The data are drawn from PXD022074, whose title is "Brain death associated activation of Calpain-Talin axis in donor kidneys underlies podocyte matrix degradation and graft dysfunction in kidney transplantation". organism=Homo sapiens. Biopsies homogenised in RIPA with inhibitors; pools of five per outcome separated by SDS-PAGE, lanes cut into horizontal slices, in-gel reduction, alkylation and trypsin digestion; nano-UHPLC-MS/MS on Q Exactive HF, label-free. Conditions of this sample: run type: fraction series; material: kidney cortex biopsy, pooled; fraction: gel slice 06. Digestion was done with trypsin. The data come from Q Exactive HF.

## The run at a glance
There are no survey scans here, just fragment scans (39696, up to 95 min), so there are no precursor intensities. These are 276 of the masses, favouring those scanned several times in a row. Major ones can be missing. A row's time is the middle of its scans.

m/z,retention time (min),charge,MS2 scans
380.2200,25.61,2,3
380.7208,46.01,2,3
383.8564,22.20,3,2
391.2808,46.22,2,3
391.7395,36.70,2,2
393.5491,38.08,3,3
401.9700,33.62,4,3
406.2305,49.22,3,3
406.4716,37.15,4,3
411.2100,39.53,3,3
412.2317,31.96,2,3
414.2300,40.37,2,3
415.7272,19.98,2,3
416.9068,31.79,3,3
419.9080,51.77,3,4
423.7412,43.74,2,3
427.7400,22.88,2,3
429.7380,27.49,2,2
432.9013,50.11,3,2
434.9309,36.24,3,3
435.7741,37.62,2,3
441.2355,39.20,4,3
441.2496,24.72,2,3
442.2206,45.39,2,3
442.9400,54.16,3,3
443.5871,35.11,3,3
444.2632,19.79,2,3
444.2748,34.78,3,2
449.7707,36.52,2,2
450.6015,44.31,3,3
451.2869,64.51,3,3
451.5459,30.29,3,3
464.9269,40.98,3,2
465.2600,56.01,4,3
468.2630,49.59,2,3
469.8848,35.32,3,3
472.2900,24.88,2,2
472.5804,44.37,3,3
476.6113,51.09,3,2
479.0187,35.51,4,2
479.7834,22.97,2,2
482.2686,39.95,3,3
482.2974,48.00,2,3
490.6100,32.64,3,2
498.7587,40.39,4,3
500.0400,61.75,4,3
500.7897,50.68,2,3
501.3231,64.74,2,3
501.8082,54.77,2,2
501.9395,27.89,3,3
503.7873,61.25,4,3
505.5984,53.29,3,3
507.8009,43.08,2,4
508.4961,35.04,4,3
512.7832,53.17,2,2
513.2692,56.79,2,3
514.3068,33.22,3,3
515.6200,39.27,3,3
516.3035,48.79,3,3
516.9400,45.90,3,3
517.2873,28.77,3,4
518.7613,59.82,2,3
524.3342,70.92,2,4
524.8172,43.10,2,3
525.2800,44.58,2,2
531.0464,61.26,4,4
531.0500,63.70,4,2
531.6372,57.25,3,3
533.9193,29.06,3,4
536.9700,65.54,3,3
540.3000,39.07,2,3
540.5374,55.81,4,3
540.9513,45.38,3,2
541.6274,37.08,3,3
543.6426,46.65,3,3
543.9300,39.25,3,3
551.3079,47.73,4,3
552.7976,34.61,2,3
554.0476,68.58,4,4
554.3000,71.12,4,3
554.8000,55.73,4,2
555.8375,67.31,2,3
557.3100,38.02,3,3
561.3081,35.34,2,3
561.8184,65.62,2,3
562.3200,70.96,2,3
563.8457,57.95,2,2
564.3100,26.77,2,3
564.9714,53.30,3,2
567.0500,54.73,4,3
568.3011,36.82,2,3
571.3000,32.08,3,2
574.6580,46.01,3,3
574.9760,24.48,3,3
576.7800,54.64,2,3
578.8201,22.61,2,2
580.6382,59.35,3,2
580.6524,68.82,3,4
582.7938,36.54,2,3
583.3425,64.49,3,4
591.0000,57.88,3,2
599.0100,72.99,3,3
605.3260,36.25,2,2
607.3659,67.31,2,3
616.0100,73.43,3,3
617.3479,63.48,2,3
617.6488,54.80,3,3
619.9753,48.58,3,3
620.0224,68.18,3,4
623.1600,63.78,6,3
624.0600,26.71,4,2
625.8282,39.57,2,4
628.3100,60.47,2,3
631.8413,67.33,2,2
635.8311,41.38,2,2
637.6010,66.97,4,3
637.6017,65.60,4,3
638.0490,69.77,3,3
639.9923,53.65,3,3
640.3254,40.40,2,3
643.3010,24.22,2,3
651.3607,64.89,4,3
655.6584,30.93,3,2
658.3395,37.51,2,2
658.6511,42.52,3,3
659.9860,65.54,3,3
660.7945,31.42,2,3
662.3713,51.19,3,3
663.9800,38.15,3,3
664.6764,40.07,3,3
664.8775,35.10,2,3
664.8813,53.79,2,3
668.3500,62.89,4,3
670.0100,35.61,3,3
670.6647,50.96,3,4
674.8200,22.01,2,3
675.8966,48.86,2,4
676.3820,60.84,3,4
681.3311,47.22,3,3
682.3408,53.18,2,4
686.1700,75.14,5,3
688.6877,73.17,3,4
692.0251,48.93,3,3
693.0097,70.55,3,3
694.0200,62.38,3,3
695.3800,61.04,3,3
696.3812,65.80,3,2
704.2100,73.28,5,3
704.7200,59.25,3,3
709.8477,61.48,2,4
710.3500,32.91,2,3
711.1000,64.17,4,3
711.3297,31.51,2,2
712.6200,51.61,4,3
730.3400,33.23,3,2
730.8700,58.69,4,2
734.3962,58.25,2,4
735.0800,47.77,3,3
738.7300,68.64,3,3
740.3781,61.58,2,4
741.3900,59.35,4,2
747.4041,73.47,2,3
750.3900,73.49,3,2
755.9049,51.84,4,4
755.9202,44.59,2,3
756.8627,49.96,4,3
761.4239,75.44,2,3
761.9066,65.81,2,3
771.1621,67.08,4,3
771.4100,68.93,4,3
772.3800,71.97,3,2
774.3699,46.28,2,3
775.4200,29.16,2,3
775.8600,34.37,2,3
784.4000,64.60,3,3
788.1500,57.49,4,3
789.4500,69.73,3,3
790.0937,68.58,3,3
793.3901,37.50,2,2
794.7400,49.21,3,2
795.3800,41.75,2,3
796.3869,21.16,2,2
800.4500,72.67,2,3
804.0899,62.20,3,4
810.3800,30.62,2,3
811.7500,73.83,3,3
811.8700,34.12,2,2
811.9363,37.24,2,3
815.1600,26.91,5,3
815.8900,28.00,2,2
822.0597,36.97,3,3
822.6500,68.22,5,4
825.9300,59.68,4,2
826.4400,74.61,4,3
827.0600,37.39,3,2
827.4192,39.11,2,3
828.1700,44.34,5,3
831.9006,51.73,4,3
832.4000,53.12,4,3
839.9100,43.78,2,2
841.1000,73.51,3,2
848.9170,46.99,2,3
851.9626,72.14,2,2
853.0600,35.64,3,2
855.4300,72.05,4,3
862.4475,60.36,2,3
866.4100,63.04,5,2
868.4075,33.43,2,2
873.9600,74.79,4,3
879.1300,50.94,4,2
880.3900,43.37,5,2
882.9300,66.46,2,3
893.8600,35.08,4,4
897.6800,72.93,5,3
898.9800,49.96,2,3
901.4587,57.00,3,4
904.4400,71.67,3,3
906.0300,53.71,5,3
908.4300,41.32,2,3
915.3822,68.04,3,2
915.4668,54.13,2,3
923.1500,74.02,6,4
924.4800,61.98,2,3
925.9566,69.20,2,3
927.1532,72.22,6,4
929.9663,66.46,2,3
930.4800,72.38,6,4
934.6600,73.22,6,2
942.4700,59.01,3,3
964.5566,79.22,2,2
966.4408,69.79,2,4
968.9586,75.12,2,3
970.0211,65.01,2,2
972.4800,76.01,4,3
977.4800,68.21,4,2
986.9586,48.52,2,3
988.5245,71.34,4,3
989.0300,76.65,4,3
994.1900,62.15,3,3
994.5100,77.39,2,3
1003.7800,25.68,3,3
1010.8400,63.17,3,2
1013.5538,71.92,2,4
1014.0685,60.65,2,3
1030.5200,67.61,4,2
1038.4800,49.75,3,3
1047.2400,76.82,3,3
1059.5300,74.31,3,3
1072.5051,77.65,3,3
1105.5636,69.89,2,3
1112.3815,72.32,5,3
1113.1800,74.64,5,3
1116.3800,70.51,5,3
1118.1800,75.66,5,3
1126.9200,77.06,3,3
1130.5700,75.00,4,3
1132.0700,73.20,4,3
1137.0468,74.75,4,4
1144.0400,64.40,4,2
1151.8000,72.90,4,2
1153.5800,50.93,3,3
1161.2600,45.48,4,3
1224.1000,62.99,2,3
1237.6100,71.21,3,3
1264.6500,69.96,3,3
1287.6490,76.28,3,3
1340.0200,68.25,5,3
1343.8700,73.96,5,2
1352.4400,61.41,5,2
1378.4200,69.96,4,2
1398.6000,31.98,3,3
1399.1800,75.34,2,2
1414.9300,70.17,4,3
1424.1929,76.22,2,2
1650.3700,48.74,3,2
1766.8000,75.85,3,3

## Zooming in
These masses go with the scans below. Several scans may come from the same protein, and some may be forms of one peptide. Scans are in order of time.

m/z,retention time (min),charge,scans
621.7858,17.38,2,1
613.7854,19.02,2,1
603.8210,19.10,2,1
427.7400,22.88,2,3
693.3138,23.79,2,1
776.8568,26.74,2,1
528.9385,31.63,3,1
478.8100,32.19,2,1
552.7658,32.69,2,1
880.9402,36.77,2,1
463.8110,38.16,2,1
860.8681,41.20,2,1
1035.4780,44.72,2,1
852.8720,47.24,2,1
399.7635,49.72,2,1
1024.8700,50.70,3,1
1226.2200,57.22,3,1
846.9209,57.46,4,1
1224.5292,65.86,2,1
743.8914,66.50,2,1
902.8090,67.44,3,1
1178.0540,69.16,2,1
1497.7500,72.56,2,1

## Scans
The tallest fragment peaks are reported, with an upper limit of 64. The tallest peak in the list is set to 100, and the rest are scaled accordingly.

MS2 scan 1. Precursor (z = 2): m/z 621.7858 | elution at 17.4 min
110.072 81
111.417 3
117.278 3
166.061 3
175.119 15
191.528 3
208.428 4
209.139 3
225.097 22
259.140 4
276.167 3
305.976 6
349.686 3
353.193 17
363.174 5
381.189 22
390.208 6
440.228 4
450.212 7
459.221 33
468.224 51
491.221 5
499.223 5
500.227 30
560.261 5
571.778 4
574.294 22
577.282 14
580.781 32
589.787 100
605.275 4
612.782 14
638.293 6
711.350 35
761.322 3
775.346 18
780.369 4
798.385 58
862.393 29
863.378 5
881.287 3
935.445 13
Annotation: y1 at 175.119 | y2 at 276.167 | y3 at 390.208 | y5 at 638.293 | y6 at 775.346 | y7 at 862.393 | y8²⁺ at 500.227 | b4 at 381.189 | b5 at 468.224 | b6 at 605.275 | y2-NH3 at 259.140 | y5-CH4SO at 574.294 | y6-CH4SO at 711.350 | y7-CH4SO at 798.385 | y8-CH4SO at 935.445 | y8-H2O²⁺ at 491.221 | b4-H2O at 363.174 | b5-H2O at 450.212 | a4 at 353.193 | a5 at 440.228 | a6 at 577.282 | prec-CH4SO²⁺ at 589.787 | prec-H2O²⁺ at 612.782 | int HS at 225.097 | imm(H) at 110.072
Best hit: SGVHSHM[Oxidation]TNTR
Match confidence: very strong
Competing matches: -
From: 5-oxoprolinase (OPLAH, O14841)

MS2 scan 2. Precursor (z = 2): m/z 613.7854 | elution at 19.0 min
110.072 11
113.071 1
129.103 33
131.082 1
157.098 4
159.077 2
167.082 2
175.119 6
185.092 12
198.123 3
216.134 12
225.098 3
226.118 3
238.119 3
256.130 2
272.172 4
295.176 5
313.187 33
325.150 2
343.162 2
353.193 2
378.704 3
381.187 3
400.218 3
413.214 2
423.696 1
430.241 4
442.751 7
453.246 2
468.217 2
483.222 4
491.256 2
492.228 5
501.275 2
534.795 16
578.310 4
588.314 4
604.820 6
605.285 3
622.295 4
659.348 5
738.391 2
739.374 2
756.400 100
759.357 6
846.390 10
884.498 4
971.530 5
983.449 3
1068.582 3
Relative to scan 1, this peptide measures about 16.00 Da lighter. Shared peaks include scan 1's b4, b5, b6 and y1. Shifted by that mass, divided by the ion's charge: that scan's y5 to 622.295, y6 to 759.357, y7 to 846.390, y8²⁺ to 492.228.
Annotation: y1 at 175.119 | y4 at 491.256 | y5 at 622.295 | y6 at 759.357 | y7 at 846.390 | y7²⁺ at 423.696 | y8 at 983.449 | y8²⁺ at 492.228 | b4 at 381.187 | b5 at 468.217 | b6 at 605.285 | y8-H2O²⁺ at 483.222 | b3-H2O at 226.118 | a3 at 216.134 | a4 at 353.193 | imm(H) at 110.072
Best hit: SGVHSHMTNTR
Match confidence: strong
Competing matches: -
From: 5-oxoprolinase (OPLAH, O14841)
Probably mixed in: ASPSKPASAPASR/2 at m/z 613.83, with b2 at 159.077 | b3 at 256.130 | b4 at 343.162 | y4 at 430.241 | y5 at 501.275 | y6 at 588.314 | y7 at 659.348 | y8 at 756.400 | y9 at 884.498 | y10 at 971.530 | y11 at 1068.582

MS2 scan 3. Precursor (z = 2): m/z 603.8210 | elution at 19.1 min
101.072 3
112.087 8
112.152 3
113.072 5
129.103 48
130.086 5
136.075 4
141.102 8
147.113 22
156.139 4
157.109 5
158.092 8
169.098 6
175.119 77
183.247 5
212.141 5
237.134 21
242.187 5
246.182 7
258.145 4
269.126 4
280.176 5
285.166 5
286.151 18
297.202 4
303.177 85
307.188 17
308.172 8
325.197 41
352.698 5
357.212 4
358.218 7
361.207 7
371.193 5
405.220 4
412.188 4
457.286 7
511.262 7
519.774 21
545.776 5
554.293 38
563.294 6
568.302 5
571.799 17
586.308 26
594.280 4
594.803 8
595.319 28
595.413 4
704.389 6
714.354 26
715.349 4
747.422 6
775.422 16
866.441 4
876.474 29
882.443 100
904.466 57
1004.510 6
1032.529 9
Annotation: y1 at 175.119 | y2 at 303.177 | y7 at 714.354 | y9 at 882.443 | y10²⁺ at 519.774 | y11²⁺ at 568.302 | b2 at 169.098 | b3 at 325.197 | b8 at 704.389 | b8²⁺ at 352.698 | b9 at 775.422 | b10 at 904.466 | b11 at 1032.529 | y1-H2O at 157.109 | y1-NH3 at 158.092 | y2-H2O at 285.166 | y2-NH3 at 286.151 | y10-NH3²⁺ at 511.262 | b3-H2O at 307.188 | b3-NH3 at 308.172 | b4-NH3 at 405.220 | a2 at 141.102 | a3 at 297.202 | a9 at 747.422 | a10 at 876.474 | imm(Q) at 101.072 | imm(R-NH3) at 112.087
Best hit: APRPAPGGAEQR
Match confidence: very strong
Competing matches: -
From: Endonuclease domain-containing 1 protein (ENDOD1, O94919)

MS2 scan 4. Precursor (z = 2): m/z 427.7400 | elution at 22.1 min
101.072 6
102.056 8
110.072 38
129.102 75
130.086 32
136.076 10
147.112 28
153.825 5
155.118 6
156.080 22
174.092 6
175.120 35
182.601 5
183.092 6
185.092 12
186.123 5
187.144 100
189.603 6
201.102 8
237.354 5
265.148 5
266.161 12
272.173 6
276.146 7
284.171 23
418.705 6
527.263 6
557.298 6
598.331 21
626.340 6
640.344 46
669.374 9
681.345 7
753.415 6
Annotation: y1 at 147.112 | y2 at 284.171 | y5 at 640.344 | y6 at 753.415 | y1-H2O at 129.102 | y1-NH3 at 130.086 | y2-H2O at 266.161 | a2 at 187.144 | imm(Q) at 101.072 | imm(H) at 110.072
Best hit: TIDQIHK
Match confidence: moderate
Competing matches: TLIDQHK - very weak
From: Eukaryotic translation initiation factor 4 gamma 1 (EIF4G1, Q04637), if the peptide is right

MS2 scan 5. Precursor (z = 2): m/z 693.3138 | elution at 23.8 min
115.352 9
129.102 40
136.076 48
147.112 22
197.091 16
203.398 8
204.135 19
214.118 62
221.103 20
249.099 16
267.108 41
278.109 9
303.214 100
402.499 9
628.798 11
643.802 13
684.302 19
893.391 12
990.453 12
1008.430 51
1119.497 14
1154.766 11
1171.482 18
Annotation: y1 at 147.112 | y2 at 204.135 | y10 at 1119.497 | y11²⁺ at 628.798 | b2 at 267.108 | y1-H2O at 129.102 | b2-H2O at 249.099 | prec-H2O²⁺ at 684.302
Best hit: EHEEAENITEGK
Match confidence: strong
Competing matches: -
From: Solute carrier family 12 member 6 (SLC12A6, Q9UHW9)

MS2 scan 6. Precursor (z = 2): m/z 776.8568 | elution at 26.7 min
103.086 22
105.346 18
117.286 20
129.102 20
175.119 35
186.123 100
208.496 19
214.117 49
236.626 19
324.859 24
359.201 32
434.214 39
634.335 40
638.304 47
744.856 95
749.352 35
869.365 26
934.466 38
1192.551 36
Annotation: y1 at 175.119 | y3 at 359.201 | y6 at 749.352 | y8 at 934.466 | y10 at 1192.551 | b2 at 214.117 | a2 at 186.123 | prec-CH4SO²⁺ at 744.856
Best hit: NVM[Oxidation]EEGKDFQPSR
Match confidence: very strong
Competing matches: -
From: Coatomer subunit beta' (COPB2, P35606)

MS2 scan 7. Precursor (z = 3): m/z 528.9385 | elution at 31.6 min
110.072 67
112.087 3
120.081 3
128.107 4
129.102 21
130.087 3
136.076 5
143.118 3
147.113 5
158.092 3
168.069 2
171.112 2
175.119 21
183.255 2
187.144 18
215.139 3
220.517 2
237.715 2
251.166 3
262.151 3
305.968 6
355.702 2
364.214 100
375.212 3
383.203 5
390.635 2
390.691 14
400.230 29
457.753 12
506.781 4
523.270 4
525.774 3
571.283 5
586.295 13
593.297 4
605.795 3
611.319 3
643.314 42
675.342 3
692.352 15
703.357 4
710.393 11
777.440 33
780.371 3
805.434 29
Annotation: y1 at 175.119 | y4 at 400.230 | y6 at 586.295 | y7 at 643.314 | y8 at 780.371 | y8²⁺ at 390.691 | y12²⁺ at 605.795 | b3 at 375.212 | b6 at 692.352 | b7 at 805.434 | b11²⁺ at 593.297 | y1-NH3 at 158.092 | y4-NH3 at 383.203 | y13-NH3²⁺ at 675.342 | a7 at 777.440 | int GL-CO at 143.118 | int GL at 171.112 | imm(H) at 110.072 | imm(R-NH3) at 112.087 | imm(F) at 120.081 | imm(Y) at 136.076
Best hit: AFRPYGLHGGEPGAR
Match confidence: very strong
Competing matches: -
From: 5-oxoprolinase (OPLAH, O14841)

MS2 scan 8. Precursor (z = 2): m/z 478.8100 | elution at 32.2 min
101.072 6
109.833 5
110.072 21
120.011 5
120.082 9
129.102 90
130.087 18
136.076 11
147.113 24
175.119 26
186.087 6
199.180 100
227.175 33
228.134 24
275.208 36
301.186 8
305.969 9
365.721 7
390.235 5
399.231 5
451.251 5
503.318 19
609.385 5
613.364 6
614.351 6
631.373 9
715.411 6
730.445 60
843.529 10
Annotation: y1 at 147.113 | y2 at 275.208 | y3 at 390.235 | y4 at 503.318 | y5 at 631.373 | y6 at 730.445 | y6²⁺ at 365.721 | y7 at 843.529 | b2 at 227.175 | y1-H2O at 129.102 | y1-NH3 at 130.087 | y5-H2O at 613.364 | y5-NH3 at 614.351 | a2 at 199.180 | int VQ at 228.134 | imm(Q) at 101.072
Best hit: LIVQLDKK
Match confidence: very strong
Competing matches: -
From: Sodium-dependent phosphate transport protein 2B (SLC34A2, O95436)

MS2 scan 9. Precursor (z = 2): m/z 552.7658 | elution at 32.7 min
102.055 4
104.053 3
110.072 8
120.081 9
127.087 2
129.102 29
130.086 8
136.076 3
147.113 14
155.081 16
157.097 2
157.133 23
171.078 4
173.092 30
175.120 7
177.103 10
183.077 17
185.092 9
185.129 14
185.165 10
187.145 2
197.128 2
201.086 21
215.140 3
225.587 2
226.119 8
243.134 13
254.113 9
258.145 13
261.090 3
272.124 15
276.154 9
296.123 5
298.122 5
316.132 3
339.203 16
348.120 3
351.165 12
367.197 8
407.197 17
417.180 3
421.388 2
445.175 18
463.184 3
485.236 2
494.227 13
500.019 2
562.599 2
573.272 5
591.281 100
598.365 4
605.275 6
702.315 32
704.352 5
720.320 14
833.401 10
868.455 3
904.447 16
Annotation: y1 at 147.113 | y2 at 276.154 | y3 at 407.197 | y4 at 494.227 | y5 at 591.281 | y6 at 720.320 | y7 at 833.401 | y8 at 904.447 | b2 at 201.086 | b3 at 272.124 | y1-H2O at 129.102 | y1-NH3 at 130.086 | y2-H2O at 258.145 | y5-H2O at 573.272 | y6-H2O at 702.315 | b2-H2O at 183.077 | b3-H2O at 254.113 | b4-H2O at 367.197 | a1 at 102.055 | a2 at 173.092 | int PS-CO at 157.097 | int AL-CO at 157.133 | int PS at 185.092 | int AL at 185.129 | int LE-CO at 215.140 | int LE at 243.134 | int ME at 261.090 | int PSM-H2O at 298.122 | int PSM at 316.132 | int SME at 348.120 | int EPSM at 445.175 | imm(M) at 104.053
Best hit: EAALEPSMEK
Match confidence: very strong
Competing matches: -
From: Growth hormone-inducible transmembrane protein (GHITM, Q9H3K2)

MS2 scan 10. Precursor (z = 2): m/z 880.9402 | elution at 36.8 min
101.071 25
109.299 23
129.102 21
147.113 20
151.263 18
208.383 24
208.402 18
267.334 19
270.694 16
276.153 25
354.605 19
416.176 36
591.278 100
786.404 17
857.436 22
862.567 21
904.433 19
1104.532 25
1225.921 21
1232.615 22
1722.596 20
Compared with scan 9, this peptide measures about 656.35 Da heavier. The peaks in common include scan 9's y1, y2, y5 and y8. Shifted by that mass: that scan's b2 to 857.436 (b8 here).
Annotation: y1 at 147.113 | y2 at 276.153 | y5 at 591.278 | y8 at 904.433 | y10 at 1104.532 | y11 at 1232.615 | b4 at 416.176 | b7 at 786.404 | b8 at 857.436 | y1-H2O at 129.102 | imm(Q) at 101.071
Best hit: TGQELKEAALEPSMEK
Match confidence: very strong
Competing matches: -
From: Growth hormone-inducible transmembrane protein (GHITM, Q9H3K2)

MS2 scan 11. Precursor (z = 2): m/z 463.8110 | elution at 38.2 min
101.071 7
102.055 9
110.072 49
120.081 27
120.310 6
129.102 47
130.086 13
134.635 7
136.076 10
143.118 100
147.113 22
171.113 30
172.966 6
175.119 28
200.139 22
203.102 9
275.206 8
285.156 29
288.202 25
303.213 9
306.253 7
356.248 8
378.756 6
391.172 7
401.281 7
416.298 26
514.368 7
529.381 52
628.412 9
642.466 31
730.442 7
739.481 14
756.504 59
Annotation: y1 at 147.113 | y2 at 303.213 | y3 at 416.298 | y4 at 529.381 | y5 at 642.466 | y6 at 756.504 | y6²⁺ at 378.756 | b2 at 171.113 | b3 at 285.156 | y1-H2O at 129.102 | y1-NH3 at 130.086 | y6-NH3 at 739.481 | a2 at 143.118
Best hit: GLNLLIRK
Match confidence: very strong
Competing matches: -
From: 5-oxoprolinase (OPLAH, O14841)

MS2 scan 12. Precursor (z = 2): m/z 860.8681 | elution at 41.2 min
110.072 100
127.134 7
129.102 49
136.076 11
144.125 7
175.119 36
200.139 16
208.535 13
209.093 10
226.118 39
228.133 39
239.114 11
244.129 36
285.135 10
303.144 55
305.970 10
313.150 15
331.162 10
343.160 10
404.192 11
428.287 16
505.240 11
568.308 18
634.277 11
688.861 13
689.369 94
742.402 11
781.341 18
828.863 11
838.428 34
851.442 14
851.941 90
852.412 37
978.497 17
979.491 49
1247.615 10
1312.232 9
Annotation: y2 at 303.144 | y3 at 404.192 | y4 at 505.240 | y5 at 634.277 | y6 at 781.341 | b2 at 244.129 | b3 at 331.162 | y2-H2O at 285.135 | b2-H2O at 226.118 | b3-H2O at 313.150 | prec-CH4SO²⁺ at 828.863 | imm(H) at 110.072 | imm(Y) at 136.076
Best hit: DKSYNNM[Oxidation]AFETTHF
Match confidence: very strong
Competing matches: -
From: Sodium-coupled monocarboxylate transporter 2 (SLC5A12, Q1EHB4)

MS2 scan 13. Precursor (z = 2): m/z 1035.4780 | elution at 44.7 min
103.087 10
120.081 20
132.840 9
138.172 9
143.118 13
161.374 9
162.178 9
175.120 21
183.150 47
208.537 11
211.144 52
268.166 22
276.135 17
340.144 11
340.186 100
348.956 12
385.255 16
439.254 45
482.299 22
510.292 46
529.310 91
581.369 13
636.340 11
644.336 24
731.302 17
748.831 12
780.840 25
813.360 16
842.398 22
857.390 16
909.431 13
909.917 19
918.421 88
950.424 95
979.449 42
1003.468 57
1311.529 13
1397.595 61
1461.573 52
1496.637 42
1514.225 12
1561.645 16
Annotation: y1 at 175.120 | y3 at 385.255 | y5 at 529.310 | y6 at 644.336 | y13²⁺ at 731.302 | y14²⁺ at 780.840 | y17²⁺ at 950.424 | b3 at 268.166 | b5 at 510.292 | y8-CH4SO at 842.398 | y13-CH4SO at 1397.595 | y14-CH4SO²⁺ at 748.831 | y17-CH4SO²⁺ at 918.421 | a2 at 143.118 | a5 at 482.299 | int PLE at 340.186 | int PLEV at 439.254
Best hit: GLPLEVSSEDHM[Oxidation]DDGSPIR
Match confidence: strong
Competing matches: -
From: 5-oxoprolinase (OPLAH, O14841)

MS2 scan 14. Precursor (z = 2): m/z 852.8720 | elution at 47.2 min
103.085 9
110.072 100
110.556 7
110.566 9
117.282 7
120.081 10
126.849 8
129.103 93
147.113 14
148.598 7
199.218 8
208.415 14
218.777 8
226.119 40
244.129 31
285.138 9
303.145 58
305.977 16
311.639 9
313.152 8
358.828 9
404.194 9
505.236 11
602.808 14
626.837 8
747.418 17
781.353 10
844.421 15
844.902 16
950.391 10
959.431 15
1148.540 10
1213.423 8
Against scan 12, this peptide measures about 15.99 Da lighter. The peaks in common include scan 12's b2, y2, y3, y4 and y6.
Annotation: y2 at 303.145 | y3 at 404.194 | y4 at 505.236 | y6 at 781.353 | b2 at 244.129 | b2-H2O at 226.119 | b3-H2O at 313.152 | imm(H) at 110.072 | imm(F) at 120.081
Best hit: DKSYNNMAFETTHF
Match confidence: strong
Competing matches: -
From: Sodium-coupled monocarboxylate transporter 2 (SLC5A12, Q1EHB4)

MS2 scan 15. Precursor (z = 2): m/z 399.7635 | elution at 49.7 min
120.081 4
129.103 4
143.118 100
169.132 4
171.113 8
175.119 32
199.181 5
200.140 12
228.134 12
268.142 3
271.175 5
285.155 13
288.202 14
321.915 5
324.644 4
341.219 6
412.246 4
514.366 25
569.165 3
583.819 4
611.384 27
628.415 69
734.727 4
Against scan 11, this peptide measures about 128.09 Da lighter. The peaks in common include scan 11's b2 and b3. Shifted by that mass: scan 11's y2 to 175.119 (y1 here), y3 to 288.202 (y2 here), y5 to 514.366 (y4 here), y6 to 628.415 (y5 here).
Annotation: y1 at 175.119 | y2 at 288.202 | y4 at 514.366 | y5 at 628.415 | b2 at 171.113 | b3 at 285.155 | y2-NH3 at 271.175 | y5-NH3 at 611.384 | a2 at 143.118 | int LN-CO at 200.140 | int LN at 228.134 | int LNL at 341.219
Best hit: GLNLLIR
Match confidence: strong
Competing matches: -
From: 5-oxoprolinase (OPLAH, O14841)

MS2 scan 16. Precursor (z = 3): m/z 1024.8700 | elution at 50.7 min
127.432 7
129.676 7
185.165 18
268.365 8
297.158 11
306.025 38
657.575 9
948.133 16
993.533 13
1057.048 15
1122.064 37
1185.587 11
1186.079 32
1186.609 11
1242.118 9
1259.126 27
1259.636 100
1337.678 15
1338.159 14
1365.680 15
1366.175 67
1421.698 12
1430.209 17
Annotation: y20²⁺ at 1057.048 | y22²⁺ at 1185.587 | y23²⁺ at 1259.126 | y26²⁺ at 1365.680 | a2 at 185.165 | y22²⁺+i at 1186.079 | y23²⁺+i at 1259.636 | y26²⁺+i at 1366.175
Best hit: LVQGGVFQEEAVTEALRAPGKVPNC[Carbamidomethyl]SGTR at M+2
Match confidence: very weak
Competing matches: LVQGGVFQEEAVTEALRAPGKVPN[Deamidated]C[Carbamidomethyl]SGTR at M+1 - very weak; LVQGGVFQ[Deamidated]EEAVTEALRAPGKVPNC[Carbamidomethyl]SGTR at M+1 - very weak
From: 5-oxoprolinase (OPLAH, O14841), if the peptide is right

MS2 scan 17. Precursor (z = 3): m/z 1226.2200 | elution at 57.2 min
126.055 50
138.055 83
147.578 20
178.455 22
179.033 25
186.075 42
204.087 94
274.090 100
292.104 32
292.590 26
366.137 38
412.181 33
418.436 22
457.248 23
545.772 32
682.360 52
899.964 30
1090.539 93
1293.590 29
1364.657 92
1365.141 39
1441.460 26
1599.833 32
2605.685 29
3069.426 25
Annotation: no ion series assigned
Best hit: no peptide assigned

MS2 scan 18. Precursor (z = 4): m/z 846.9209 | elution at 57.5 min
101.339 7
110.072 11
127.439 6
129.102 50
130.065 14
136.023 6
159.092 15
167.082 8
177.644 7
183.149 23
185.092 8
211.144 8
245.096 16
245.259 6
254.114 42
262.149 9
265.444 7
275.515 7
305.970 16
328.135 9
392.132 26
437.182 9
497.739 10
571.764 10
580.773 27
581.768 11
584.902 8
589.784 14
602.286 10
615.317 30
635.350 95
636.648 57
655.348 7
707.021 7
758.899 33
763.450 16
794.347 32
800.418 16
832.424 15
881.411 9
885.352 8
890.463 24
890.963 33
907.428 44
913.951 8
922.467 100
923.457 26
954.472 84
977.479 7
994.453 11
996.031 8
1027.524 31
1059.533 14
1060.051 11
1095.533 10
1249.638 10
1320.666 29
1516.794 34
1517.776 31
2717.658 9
Annotation: y2 at 262.149 | y5 at 635.350 | y6 at 763.450 | y10 at 1249.638 | y11 at 1320.666 | y13 at 1516.794 | y13²⁺ at 758.899 | y14²⁺ at 832.424 | y16²⁺ at 954.472 | y16³⁺ at 636.648 | y18²⁺ at 1059.533 | b6 at 794.347 | b7 at 907.428 | b8 at 994.453 | b8²⁺ at 497.739 | y14-CH4SO²⁺ at 800.418 | y16-CH4SO²⁺ at 922.467 | b10-H2O²⁺ at 589.784 | int PL-CO at 183.149 | int PL at 211.144 | int PM[Oxidation] at 245.096 | int PM[Oxidation]M[Oxidation] at 392.132 | int SYW at 437.182 | imm(W) at 159.092
Best hit: NDKSYWLSTTAPLPM[Oxidation]M[Oxidation]PVAEDEIKPYISR
Match confidence: strong
Competing matches: -
From: Collagen alpha-2(IV) chain (COL4A2, P08572)

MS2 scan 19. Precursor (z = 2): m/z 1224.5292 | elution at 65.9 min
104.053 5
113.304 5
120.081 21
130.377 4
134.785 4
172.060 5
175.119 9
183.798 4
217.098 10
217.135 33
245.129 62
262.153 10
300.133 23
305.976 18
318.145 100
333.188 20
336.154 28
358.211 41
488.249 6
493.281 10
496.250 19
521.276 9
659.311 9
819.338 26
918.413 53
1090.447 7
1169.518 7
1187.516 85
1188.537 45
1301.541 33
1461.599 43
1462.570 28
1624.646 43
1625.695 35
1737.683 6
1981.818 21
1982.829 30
Annotation: y1 at 175.119 | y2 at 262.153 | y3 at 333.188 | y4 at 496.250 | y5 at 659.311 | y6 at 819.338 | y7 at 918.413 | y9 at 1090.447 | y10 at 1187.516 | y11 at 1301.541 | y12 at 1461.599 | y13 at 1624.646 | y16 at 1981.818 | b3 at 336.154 | y2-NH3 at 245.129 | y10-H2O at 1169.518 | b2-H2O at 217.098 | b3-H2O at 318.145 | int PFL at 358.211 | int PFLY at 521.276 | imm(M) at 104.053 | imm(F) at 120.081 | y16+i at 1982.829
Best hit: FSTMPFLYC[Carbamidomethyl]NPGDVC[Carbamidomethyl]YYASR
Match confidence: very strong
Competing matches: -
From: Collagen alpha-2(IV) chain (COL4A2, P08572)

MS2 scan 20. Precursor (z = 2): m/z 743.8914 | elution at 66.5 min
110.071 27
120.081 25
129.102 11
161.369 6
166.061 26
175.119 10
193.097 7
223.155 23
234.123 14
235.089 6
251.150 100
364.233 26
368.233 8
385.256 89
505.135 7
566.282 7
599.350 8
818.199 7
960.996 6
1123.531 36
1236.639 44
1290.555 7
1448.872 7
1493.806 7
Annotation: y1 at 175.119 | y3 at 385.256 | y5 at 599.350 | y9 at 1123.531 | y10 at 1236.639 | b2 at 251.150 | b3 at 364.233 | y3-NH3 at 368.233 | a2 at 223.155 | imm(H) at 110.071 | imm(F) at 120.081
Best hit: LHIFDFDVDPLR
Match confidence: strong
Competing matches: -
From: Sodium-coupled monocarboxylate transporter 2 (SLC5A12, Q1EHB4)

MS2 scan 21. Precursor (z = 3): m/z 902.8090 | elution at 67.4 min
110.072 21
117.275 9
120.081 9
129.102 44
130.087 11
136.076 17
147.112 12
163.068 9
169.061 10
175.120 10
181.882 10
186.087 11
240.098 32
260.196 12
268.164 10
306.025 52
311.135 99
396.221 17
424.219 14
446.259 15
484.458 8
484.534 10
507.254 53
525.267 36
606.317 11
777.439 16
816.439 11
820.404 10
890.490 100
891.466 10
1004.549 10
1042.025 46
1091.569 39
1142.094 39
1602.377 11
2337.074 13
Annotation: y1 at 147.112 | y2 at 260.196 | y4 at 446.259 | y13²⁺ at 777.439 | y15²⁺ at 890.490 | y18²⁺ at 1042.025 | y19²⁺ at 1091.569 | y20²⁺ at 1142.094 | b2 at 240.098 | b3 at 311.135 | b4 at 424.219 | b5 at 525.267 | y1-H2O at 129.102 | y1-NH3 at 130.087 | b5-H2O at 507.254 | b6-H2O at 606.317 | a4 at 396.221 | imm(H) at 110.072 | imm(F) at 120.081
Best hit: [Gln->pyro-Glu]-QQALTVSTDPEHRFELALQLGELK
Match confidence: strong
Competing matches: -
From: Coatomer subunit beta' (COPB2, P35606)

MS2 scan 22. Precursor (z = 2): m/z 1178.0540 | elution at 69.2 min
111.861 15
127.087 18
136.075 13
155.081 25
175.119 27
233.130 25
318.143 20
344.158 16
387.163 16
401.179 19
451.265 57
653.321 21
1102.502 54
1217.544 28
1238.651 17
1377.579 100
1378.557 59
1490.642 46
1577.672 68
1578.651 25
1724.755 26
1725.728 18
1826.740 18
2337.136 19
Annotation: y1 at 175.119 | y3 at 451.265 | y5 at 653.321 | y9 at 1102.502 | y10 at 1217.544 | y11 at 1377.579 | y12 at 1490.642 | y13 at 1577.672 | y14 at 1724.755 | int GP-CO at 127.087 | int GP at 155.081 | int GPY at 318.143 | imm(Y) at 136.075
Best hit: VLGPYTFSIC[Carbamidomethyl]DTSNFSDYIR
Match confidence: strong
Competing matches: -
From: Ubiquitin-like modifier-activating enzyme 1 (UBA1, P22314)

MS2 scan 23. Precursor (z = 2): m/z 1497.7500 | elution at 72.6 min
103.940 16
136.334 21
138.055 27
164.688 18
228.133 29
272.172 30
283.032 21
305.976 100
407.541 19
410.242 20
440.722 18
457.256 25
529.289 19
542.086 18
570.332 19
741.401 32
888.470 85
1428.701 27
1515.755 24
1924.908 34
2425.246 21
Annotation: y2 at 272.172 | y4 at 457.256 | y5 at 570.332 | y7 at 741.401 | y8 at 888.470 | y14 at 1428.701 | y15 at 1515.755 | y18 at 1924.908 | b2 at 228.133 | b4-H2O at 410.242
Best hit: VQISLSQGSAVFDFSGTGPEVFGNLNAPR
Match confidence: strong
Competing matches: -
From: 5-oxoprolinase (OPLAH, O14841)

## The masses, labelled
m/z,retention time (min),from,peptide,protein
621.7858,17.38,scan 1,SGVHSHM[Oxidation]TNTR,OPLAH
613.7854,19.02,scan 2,SGVHSHMTNTR,OPLAH
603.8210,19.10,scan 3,APRPAPGGAEQR,ENDOD1
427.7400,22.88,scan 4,TIDQIHK (uncertain),"EIF4G1, if the peptide is right"
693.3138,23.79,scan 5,EHEEAENITEGK,SLC12A6
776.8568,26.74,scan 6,NVM[Oxidation]EEGKDFQPSR,COPB2
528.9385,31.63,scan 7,AFRPYGLHGGEPGAR,OPLAH
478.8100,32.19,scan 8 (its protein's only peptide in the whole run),LIVQLDKK,SLC34A2 (rests on one peptide)
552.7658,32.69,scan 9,EAALEPSMEK,GHITM
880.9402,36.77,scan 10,TGQELKEAALEPSMEK,GHITM
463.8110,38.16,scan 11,GLNLLIRK,OPLAH
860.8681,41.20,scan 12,DKSYNNM[Oxidation]AFETTHF,SLC5A12
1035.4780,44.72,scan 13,GLPLEVSSEDHM[Oxidation]DDGSPIR,OPLAH
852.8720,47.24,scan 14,DKSYNNMAFETTHF,SLC5A12
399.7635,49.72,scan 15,GLNLLIR,OPLAH
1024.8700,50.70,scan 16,LVQGGVFQEEAVTEALRAPGKVPNC[Carbamidomethyl]SGTR at M+2 (only a guess),"OPLAH, if the peptide is right"
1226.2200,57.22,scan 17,unknown,-
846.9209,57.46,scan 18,NDKSYWLSTTAPLPM[Oxidation]M[Oxidation]PVAEDEIKPYISR,COL4A2
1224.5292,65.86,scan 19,FSTMPFLYC[Carbamidomethyl]NPGDVC[Carbamidomethyl]YYASR,COL4A2
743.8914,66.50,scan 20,LHIFDFDVDPLR,SLC5A12
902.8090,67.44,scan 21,[Gln->pyro-Glu]-QQALTVSTDPEHRFELALQLGELK,COPB2
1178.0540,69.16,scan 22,VLGPYTFSIC[Carbamidomethyl]DTSNFSDYIR,UBA1
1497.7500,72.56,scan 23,VQISLSQGSAVFDFSGTGPEVFGNLNAPR,OPLAH

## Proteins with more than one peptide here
- Scans 1, 2, 7, 11, 13, 15 and 23: 6 peptides of 5-oxoprolinase (OPLAH, O14841). These scans cover residues 979-997, 1000-1028, 1134-1144 and 1200-1222 of its 1288 residues. Scan 16 may belong here too.
- Scans 6 and 21: 2 peptides of Coatomer subunit beta' (COPB2, P35606). These scans cover residues 632-655 and 834-846 of its 906 residues.
- Scans 9 and 10: 2 peptides of Growth hormone-inducible transmembrane protein (GHITM, Q9H3K2). These scans cover residues 58-73 of its 345 residues.
- Scans 12, 14 and 20: 2 peptides of Sodium-coupled monocarboxylate transporter 2 (SLC5A12, Q1EHB4). These scans cover residues 223-234 and 605-618 of its 618 residues.
- Scans 18 and 19: 2 peptides of Collagen alpha-2(IV) chain (COL4A2, P08572). These scans cover residues 1541-1589 of its 1712 residues.